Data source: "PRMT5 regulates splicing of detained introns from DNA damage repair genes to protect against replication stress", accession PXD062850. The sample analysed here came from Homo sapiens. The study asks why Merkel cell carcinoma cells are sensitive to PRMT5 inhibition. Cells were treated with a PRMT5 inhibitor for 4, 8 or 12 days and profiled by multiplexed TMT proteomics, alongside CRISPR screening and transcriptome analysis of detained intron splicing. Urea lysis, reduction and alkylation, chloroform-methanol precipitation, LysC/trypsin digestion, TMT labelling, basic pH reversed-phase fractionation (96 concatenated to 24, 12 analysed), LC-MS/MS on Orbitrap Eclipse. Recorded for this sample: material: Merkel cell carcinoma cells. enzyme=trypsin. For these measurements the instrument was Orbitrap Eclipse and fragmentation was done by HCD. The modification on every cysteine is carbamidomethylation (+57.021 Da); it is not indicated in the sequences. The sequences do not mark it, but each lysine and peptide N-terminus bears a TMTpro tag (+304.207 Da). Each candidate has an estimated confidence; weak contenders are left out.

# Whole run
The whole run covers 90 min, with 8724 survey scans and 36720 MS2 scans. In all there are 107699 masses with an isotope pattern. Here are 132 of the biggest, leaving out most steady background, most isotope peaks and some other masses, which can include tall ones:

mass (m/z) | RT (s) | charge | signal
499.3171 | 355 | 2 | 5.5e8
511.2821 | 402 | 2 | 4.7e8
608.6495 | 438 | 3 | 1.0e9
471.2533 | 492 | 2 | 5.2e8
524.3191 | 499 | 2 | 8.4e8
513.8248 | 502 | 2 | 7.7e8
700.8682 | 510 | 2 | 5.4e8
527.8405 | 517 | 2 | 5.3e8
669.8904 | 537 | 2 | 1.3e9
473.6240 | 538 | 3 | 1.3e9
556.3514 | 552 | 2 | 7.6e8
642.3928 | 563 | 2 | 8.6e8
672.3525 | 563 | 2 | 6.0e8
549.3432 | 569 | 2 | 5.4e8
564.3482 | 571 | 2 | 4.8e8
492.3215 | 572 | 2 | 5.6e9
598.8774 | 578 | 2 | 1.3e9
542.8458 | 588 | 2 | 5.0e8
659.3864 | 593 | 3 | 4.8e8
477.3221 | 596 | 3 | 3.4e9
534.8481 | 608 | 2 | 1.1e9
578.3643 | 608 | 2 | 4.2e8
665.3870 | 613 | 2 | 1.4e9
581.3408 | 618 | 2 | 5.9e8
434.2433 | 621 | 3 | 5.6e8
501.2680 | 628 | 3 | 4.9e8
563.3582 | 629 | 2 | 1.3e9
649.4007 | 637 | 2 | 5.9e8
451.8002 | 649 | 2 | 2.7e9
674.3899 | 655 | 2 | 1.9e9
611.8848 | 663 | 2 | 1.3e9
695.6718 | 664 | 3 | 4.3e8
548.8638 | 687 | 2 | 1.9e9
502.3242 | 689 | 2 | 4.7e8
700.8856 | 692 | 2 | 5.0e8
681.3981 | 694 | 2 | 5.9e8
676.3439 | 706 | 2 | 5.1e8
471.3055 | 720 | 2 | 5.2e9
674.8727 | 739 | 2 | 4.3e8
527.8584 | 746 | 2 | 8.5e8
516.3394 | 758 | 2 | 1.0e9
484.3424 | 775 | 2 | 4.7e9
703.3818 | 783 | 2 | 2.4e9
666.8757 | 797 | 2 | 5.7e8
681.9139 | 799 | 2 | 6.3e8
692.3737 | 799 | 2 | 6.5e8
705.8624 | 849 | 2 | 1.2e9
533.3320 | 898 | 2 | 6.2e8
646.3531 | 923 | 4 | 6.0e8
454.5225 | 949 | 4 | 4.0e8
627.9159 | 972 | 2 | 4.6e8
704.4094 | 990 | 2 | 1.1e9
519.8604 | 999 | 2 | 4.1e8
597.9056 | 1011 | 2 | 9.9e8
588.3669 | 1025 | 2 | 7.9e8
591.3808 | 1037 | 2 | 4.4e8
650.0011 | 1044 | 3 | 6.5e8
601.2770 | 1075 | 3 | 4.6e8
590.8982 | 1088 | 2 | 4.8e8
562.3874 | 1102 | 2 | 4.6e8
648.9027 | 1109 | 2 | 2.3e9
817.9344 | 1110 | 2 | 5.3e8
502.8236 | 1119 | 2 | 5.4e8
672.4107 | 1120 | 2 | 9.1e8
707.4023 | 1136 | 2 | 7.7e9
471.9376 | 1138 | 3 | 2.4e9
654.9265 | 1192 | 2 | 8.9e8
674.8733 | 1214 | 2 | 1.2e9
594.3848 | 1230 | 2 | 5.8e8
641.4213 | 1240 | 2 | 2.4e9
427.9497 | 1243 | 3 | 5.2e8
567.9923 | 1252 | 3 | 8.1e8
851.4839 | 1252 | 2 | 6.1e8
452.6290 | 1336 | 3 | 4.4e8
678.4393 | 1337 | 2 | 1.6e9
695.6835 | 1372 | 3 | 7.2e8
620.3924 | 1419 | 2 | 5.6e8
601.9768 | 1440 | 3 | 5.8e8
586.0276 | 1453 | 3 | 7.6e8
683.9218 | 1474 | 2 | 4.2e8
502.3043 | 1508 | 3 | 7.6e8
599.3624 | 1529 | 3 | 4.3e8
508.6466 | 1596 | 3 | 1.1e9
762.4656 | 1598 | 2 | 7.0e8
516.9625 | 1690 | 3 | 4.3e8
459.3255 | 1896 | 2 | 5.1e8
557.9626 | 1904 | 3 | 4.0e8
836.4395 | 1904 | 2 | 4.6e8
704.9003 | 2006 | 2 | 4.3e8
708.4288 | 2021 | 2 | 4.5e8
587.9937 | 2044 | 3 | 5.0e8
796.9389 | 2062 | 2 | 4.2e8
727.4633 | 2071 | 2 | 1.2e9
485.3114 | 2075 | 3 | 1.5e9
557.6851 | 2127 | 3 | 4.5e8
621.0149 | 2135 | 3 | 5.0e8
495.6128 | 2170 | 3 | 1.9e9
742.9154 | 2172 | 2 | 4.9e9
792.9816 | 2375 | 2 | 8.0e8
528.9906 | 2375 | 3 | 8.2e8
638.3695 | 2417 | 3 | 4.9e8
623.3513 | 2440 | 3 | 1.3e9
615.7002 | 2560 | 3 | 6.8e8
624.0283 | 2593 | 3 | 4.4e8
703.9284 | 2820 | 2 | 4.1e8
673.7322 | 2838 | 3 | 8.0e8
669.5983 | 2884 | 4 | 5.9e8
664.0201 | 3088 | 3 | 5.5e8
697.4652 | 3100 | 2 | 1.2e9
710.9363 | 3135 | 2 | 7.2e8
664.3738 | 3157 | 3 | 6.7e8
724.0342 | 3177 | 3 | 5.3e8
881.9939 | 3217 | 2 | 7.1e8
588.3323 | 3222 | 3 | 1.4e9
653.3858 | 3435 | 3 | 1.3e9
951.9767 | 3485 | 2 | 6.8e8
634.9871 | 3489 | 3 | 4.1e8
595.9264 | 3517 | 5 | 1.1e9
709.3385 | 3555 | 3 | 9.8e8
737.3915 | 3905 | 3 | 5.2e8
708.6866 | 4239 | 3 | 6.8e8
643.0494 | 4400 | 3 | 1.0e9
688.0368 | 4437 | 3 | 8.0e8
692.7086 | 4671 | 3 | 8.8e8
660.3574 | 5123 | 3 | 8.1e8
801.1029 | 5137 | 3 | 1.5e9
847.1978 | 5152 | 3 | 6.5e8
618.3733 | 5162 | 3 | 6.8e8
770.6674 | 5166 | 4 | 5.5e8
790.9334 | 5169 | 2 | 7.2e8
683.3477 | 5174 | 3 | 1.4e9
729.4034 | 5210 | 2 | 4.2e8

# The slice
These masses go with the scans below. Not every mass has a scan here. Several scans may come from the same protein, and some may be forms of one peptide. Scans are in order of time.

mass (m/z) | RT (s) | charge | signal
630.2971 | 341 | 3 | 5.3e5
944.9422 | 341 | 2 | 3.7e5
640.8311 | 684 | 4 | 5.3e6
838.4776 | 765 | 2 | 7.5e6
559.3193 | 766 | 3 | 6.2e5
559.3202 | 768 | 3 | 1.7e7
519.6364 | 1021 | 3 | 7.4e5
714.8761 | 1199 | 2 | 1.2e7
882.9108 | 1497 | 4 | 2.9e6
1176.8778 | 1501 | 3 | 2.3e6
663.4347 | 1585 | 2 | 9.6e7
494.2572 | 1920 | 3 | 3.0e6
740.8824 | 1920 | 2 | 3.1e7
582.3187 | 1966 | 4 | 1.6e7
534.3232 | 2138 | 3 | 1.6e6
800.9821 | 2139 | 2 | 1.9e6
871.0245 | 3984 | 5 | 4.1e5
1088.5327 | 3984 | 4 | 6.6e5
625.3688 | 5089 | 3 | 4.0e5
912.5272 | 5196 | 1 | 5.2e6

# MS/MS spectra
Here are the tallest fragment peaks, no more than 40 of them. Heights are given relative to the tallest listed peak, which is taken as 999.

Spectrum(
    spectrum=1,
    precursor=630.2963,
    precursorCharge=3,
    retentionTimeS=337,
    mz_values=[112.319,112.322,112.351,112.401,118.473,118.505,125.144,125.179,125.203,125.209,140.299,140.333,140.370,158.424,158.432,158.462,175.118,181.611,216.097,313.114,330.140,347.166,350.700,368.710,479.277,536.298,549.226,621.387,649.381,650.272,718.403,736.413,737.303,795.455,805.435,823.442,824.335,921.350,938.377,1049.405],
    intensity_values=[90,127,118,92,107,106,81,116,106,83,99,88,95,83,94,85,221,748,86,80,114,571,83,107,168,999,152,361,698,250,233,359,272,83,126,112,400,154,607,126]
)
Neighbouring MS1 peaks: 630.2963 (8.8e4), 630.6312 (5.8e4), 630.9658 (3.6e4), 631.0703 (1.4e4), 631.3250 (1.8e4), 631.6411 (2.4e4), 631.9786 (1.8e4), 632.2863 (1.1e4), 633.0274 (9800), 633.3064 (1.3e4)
Identified fragments: y1 +R = 175.118; y3 +GD = 347.166; y5 +SD = 549.226; y6 +T = 650.272; y7 +S = 737.303; y8 +S = 824.335; y9 +N = 938.377; b2 +SS = 479.277; b3 +G = 536.298; b4 +I = 649.381; b5 +S = 736.413; b6 +S = 823.442; y3-NH3 = 330.140; y9-NH3 = 921.350; y10-NH3 = 1049.405; b5-H2O = 718.403; b6-H2O = 805.435; a4 = 621.387; a6 = 795.455; internal SQ = 216.097
Best candidate: SSGISSQNSSTSDGDR (99%)

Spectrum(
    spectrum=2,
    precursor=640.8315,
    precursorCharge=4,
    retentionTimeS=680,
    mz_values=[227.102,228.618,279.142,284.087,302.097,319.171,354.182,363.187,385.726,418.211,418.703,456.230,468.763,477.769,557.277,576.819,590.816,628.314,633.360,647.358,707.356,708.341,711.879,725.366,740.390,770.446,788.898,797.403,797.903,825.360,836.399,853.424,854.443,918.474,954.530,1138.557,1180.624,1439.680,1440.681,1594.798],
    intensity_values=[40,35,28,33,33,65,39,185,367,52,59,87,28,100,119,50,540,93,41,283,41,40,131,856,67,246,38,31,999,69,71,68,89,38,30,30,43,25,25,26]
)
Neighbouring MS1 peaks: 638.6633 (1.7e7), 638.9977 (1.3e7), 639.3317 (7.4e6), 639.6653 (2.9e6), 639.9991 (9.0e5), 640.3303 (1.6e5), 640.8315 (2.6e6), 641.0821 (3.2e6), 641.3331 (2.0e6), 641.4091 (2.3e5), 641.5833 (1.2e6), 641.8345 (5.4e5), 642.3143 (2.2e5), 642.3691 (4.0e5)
Identified fragments: y3 +GSR = 319.171; y4 +H = 456.230; y4²⁺ = 228.618; y5 +T = 557.277; y5²⁺ = 279.142; y6 +A = 628.314; y7 +P = 725.366; y7²⁺ = 363.187; y8 +Q = 853.424; y11 +GDL = 1138.557; b4 = 770.446; b4²⁺ = 385.726; b6 +PS = 954.530; b6²⁺ = 477.769; b8 +PE = 1180.624; b8²⁺ = 590.816; b9²⁺ +I = 647.358; b10²⁺ +E = 711.879; b11²⁺ +G = 740.390; b12 +D = 1594.798; b12²⁺ = 797.903; b13²⁺ +L = 854.443; b14²⁺ +Q = 918.474; y7-H2O = 707.356; y7-NH3 = 708.341; y7-H2O²⁺ = 354.182; y8-NH3 = 836.399; y8-H2O²⁺ = 418.211; y8-NH3²⁺ = 418.703; b6-H2O²⁺ = 468.763; b12-H2O²⁺ = 788.898; internal PE = 227.102; internal EGD-H2O = 284.087; internal EGD = 302.097
Best candidate: PRPDPSPEIEGDLQPATHGSR (99%)

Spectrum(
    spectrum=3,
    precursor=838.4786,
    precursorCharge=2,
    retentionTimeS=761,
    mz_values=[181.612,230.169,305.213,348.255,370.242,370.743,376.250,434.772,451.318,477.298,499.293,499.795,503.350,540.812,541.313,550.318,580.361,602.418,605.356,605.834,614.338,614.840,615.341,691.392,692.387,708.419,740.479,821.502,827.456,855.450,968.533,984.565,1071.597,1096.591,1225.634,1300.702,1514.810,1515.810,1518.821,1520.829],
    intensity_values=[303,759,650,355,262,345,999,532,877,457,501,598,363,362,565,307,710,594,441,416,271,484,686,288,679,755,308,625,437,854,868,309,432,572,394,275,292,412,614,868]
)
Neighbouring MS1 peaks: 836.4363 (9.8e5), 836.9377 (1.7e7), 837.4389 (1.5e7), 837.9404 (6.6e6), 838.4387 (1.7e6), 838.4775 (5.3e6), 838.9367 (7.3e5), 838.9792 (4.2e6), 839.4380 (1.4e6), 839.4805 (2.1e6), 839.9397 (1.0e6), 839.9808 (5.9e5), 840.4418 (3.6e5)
Identified fragments: y1 +K = 451.318; y2 +E = 580.361; y3 +Q = 708.419; y4 +L = 821.502; y5 +Y = 984.565; y6 +S = 1071.597; y8 +TQ = 1300.702; b1 +A = 376.250; b2 +T = 477.298; b3 +Q = 605.356; b4 +S = 692.387; b5 +Y = 855.450; b6 +L = 968.533; b7 +Q = 1096.591; b8 +E = 1225.634; y3-NH3 = 691.392; a1 = 348.255; a5 = 827.456; tag ion = 305.213
Best candidate: ATQSYLQEK (99%)

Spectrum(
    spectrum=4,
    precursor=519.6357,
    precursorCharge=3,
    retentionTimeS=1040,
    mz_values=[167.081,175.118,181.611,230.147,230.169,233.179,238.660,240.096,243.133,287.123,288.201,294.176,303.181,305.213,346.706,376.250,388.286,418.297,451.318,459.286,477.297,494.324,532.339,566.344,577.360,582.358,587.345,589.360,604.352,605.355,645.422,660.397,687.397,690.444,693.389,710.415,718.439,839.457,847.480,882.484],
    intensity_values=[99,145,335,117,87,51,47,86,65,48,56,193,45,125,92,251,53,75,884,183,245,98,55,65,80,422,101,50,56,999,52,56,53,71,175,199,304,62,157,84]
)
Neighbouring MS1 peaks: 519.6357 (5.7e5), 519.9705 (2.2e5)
Identified fragments: y1 +K = 451.318; y2 +M = 582.358; y3 +Q = 710.415; y4 +E = 839.457; b1 +A = 376.250; b2 +T = 477.297; b3 +Q = 605.355; b4 +L = 718.439; b5 +E = 847.480; y3-NH3 = 693.389; b2-H2O = 459.286; b3-H2O = 587.345; a3 = 577.360; a4 = 690.444; internal LE = 243.133; tag ion = 305.213
Best candidate: ATQLEQMK (99%)

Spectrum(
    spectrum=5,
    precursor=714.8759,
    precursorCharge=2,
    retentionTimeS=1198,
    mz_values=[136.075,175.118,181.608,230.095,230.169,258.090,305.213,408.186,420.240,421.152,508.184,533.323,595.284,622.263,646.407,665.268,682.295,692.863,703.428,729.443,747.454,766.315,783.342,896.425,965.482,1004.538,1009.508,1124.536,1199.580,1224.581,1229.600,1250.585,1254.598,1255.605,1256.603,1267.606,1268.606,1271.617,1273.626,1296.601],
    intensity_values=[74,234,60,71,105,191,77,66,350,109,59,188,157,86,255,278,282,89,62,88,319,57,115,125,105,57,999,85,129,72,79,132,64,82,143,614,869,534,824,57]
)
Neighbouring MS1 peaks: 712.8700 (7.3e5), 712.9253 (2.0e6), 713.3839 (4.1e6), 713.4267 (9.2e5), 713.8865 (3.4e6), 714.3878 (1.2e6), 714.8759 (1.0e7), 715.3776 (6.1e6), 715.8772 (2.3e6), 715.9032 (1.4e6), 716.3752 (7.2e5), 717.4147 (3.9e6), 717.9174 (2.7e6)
Identified fragments: y1 +R = 175.118; y5 = 682.295; y6 +T = 783.342; y7 +L = 896.425; y8 +L = 1009.508; b1 +D = 420.240; b2 +L = 533.323; b3 +L = 646.407; b4 +T = 747.454; b6 +PC = 1004.538; y3-NH3 = 408.186; y5-NH3 = 665.268; y6-NH3 = 766.315; b4-H2O = 729.443; internal PC-CO = 230.095; internal PC = 258.090; internal PCY = 421.152; internal PCYS = 508.184; imm(Y) = 136.075; tag ion = 305.213
Best candidate: DLLTPCYSR (99%)

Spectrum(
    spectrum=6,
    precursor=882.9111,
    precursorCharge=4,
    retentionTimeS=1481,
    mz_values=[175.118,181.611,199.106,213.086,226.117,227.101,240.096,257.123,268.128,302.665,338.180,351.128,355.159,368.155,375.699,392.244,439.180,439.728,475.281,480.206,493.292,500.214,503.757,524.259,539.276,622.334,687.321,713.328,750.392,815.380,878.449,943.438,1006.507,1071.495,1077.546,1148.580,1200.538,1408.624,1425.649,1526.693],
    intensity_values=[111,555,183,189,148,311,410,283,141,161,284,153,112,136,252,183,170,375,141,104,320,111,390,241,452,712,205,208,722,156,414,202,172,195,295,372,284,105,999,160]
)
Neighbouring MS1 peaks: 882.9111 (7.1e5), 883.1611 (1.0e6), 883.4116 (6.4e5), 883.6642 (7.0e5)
Identified fragments: y1 +R = 175.118; y2 +Y = 338.180; y3 +W = 524.259; y4 +Y = 687.321; y5 +Q = 815.380; y6 +Q = 943.438; y7 +Q = 1071.495; y8 +E = 1200.538; y10 +PQ = 1425.649; y10²⁺ = 713.328; y11 +T = 1526.693; b1 +S = 392.244; b2 +T = 493.292; b3 +E = 622.334; b4 +Q = 750.392; b5 +Q = 878.449; b6 +Q = 1006.507; b7 +A = 1077.546; b8 +A = 1148.580; y10-NH3 = 1408.624; b2-H2O = 475.281; internal TP = 199.106; internal PD = 213.086; internal PQ = 226.117; internal PE = 227.101; internal QQ = 257.123; internal PQE = 355.159; internal PEPD = 439.180
Best candidate: STEQQQAAPEPDPSTMTPQEQQQYWYR (99%)

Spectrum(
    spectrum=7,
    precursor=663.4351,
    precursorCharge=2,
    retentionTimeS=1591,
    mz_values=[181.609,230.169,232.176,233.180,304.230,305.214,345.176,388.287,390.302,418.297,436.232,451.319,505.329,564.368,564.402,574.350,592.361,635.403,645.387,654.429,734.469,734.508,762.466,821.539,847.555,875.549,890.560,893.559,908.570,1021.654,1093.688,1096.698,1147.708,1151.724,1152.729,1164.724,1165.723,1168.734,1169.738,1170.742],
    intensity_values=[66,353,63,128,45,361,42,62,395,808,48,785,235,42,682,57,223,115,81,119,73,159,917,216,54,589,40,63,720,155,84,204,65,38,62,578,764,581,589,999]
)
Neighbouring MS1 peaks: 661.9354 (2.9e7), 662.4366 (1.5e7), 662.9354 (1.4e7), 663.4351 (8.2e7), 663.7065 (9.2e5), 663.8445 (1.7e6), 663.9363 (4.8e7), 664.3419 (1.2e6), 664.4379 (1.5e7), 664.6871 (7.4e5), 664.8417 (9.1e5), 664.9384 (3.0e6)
Identified fragments: y1 +K = 451.319; y2 +L = 564.402; y4 +AV = 734.508; y5 +S = 821.539; y6 +S = 908.570; b1 +I = 418.297; b2 +S = 505.329; b3 +S = 592.361; b5 +AV = 762.466; b6 +L = 875.549; y6-H2O = 890.560; b3-H2O = 574.350; b4-H2O = 645.387; a1 = 390.302; a3 = 564.368; a5 = 734.469; a6 = 847.555; precursor-H2O²⁺ = 654.429; internal SSAV = 345.176; tag ion = 305.214
Best candidate: ISSAVLK (95%)

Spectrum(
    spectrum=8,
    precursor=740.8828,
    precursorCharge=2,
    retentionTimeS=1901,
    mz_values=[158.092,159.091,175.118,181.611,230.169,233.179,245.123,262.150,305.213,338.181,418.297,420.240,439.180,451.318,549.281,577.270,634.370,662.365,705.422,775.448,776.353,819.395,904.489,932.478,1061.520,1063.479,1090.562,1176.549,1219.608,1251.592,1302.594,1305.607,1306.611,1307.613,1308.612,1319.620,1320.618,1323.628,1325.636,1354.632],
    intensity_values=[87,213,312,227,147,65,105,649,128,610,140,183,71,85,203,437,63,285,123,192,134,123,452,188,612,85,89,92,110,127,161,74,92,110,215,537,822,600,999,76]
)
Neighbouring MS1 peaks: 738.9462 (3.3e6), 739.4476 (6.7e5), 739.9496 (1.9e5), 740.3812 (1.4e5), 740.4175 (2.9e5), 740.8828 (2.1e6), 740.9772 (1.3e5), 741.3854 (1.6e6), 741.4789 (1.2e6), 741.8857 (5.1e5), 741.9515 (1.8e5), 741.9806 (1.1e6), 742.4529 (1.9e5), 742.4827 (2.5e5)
Identified fragments: y1 +R = 175.118; y2 +S = 262.150; y4 +WE = 577.270; y6 +LE = 819.395; y7 +I = 932.478; y8 +E = 1061.520; b1 +D = 420.240; b2 +E = 549.281; b3 +I = 662.365; b4 +L = 775.448; b5 +E = 904.489; b6 +W = 1090.562; b7 +E = 1219.608; y1-NH3 = 158.092; y2-NH3 = 245.123; a3 = 634.370; imm(W) = 159.091; tag ion = 305.213
Best candidate: DEILEWESR (99%)

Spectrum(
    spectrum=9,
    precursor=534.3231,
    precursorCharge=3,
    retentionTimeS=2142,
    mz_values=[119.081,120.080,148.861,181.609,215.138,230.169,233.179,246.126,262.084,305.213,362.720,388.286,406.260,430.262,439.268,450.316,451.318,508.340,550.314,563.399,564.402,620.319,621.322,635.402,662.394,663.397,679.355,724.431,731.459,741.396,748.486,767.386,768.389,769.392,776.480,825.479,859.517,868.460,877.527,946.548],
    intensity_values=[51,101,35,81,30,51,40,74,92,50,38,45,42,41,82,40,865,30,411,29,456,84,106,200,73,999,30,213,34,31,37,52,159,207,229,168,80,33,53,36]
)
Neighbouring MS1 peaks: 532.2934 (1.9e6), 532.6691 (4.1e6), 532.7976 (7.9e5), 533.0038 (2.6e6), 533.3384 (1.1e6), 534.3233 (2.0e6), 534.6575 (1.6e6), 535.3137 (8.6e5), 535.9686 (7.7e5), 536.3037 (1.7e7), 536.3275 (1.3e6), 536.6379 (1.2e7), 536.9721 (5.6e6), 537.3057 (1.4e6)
Identified fragments: y1 +K = 451.318; y2 +I = 564.402; y4 +M(+15.99)N = 825.479; b1 +T = 406.260; b4 +LGS = 663.397; b5 +L = 776.480; b6-CH4SO = 859.517; a4 = 635.402; a5 = 748.486; internal M(+15.99)N = 262.084; tag ion = 305.213
Best candidate: TLGSLM(+15.99)NIK (95%)

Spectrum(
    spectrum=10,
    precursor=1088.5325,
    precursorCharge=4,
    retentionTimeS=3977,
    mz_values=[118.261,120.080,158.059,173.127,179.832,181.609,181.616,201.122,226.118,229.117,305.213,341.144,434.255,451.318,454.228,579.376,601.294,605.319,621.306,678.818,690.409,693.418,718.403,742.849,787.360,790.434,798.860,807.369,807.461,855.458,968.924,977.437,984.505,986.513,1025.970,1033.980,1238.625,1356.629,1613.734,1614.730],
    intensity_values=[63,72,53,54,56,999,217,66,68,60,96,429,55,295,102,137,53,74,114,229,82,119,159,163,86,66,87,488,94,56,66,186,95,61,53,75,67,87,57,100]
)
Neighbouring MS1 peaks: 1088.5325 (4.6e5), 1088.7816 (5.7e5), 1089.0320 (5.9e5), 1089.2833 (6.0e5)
Identified fragments: y1 +K = 451.318; y2 +Q = 579.376; y3 +N = 693.418; y4 +N = 807.461; y8 = 1238.625; b1 +E = 434.255; b3 +NG = 605.319; b4 +I = 718.403; b5 +H = 855.458; b6 +E = 984.505; b8²⁺ +EQ = 621.306; b9 +D = 1356.629; b9²⁺ = 678.818; b10²⁺ +Q = 742.849; b11 +E = 1613.734; b11²⁺ = 807.369; b14²⁺ +PQD = 977.437; b15²⁺ +L = 1033.980; y4-NH3 = 790.434; b11-NH3²⁺ = 798.860; b14-NH3²⁺ = 968.924; a4 = 690.409; internal TV-CO = 173.127; internal TV = 201.122; internal PQ = 226.118; internal DL = 229.117; internal PQD = 341.144; internal PQDL = 454.228; internal PQDLF = 601.294; imm(F) = 120.080; tag ion = 305.213; b11 iso1 = 1614.730
Best candidate: ENGIHEEQDQEPQDLFADATVELSLDSTQNNQK (99%)

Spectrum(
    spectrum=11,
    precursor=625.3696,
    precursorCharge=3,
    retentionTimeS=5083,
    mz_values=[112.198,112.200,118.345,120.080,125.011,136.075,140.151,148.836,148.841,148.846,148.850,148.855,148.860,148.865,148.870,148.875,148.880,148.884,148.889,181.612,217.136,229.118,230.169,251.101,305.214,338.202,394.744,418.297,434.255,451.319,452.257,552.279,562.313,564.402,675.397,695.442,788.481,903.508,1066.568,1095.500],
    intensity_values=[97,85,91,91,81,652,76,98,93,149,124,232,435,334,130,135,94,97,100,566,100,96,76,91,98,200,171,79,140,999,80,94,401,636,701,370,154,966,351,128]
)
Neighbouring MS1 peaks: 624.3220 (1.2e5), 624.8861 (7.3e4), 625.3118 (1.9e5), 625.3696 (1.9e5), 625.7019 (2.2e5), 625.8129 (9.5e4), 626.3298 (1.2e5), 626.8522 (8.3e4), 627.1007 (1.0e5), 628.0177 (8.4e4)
Identified fragments: y1 +K = 451.319; y2 +L = 564.402; y3 +M = 695.442; b1 +E = 434.255; b2 +Q = 562.313; b3 +L = 675.397; b4 +I = 788.481; b5 +D = 903.508; b6 +Y = 1066.568; internal ID = 229.118; imm(Y) = 136.075; tag ion = 305.214
Best candidate: EQLIDYLMLK (99%)

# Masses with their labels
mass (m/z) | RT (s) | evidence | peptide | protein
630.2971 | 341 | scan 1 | SSGISSQNSSTSDGDR | CDKN2AIP
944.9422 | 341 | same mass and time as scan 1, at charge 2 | SSGISSQNSSTSDGDR | CDKN2AIP
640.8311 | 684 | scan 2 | PRPDPSPEIEGDLQPATHGSR | NDUFA8
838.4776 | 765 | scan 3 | ATQSYLQEK | YLPM1
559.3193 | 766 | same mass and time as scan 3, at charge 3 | ATQSYLQEK | YLPM1
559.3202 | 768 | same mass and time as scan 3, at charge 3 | ATQSYLQEK | YLPM1
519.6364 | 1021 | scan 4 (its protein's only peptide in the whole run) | ATQLEQMK | SMC6 (rests on one peptide)
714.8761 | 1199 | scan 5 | DLLTPCYSR | HEXB
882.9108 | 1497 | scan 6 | STEQQQAAPEPDPSTMTPQEQQQYWYR | YLPM1
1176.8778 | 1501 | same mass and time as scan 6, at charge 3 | STEQQQAAPEPDPSTMTPQEQQQYWYR | YLPM1
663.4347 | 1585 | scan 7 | ISSAVLK | NDUFA8
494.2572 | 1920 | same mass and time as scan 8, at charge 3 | DEILEWESR | SNX1
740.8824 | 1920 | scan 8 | DEILEWESR | SNX1
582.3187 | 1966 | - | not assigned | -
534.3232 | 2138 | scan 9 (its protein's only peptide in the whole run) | TLGSLM(+15.99)NIK | FHAD1 (rests on one peptide)
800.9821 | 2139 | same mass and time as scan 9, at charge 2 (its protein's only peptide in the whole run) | TLGSLM(+15.99)NIK | FHAD1 (rests on one peptide)
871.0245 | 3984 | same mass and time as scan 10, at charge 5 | ENGIHEEQDQEPQDLFADATVELSLDSTQNNQK | SNX1
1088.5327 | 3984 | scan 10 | ENGIHEEQDQEPQDLFADATVELSLDSTQNNQK | SNX1
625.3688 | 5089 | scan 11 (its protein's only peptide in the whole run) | EQLIDYLMLK | ERBIN (rests on one peptide)
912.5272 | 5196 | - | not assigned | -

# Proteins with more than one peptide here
- Scans 2 and 7: 2 peptides of NADH dehydrogenase [ubiquinone] 1 alpha subcomplex subunit 8 (NDUFA8, P51970). These scans cover residues 20-26 and 146-166 of its 172 residues.
- Scans 3 and 6: 2 peptides of YLP motif-containing protein 1 (YLPM1, P49750). These scans cover residues 273-299 and 491-499 of its 2146 residues.
- Scans 8 and 10: 2 peptides of Sorting nexin-1 (SNX1, Q13596). These scans cover residues 74-106 and 451-459 of its 522 residues.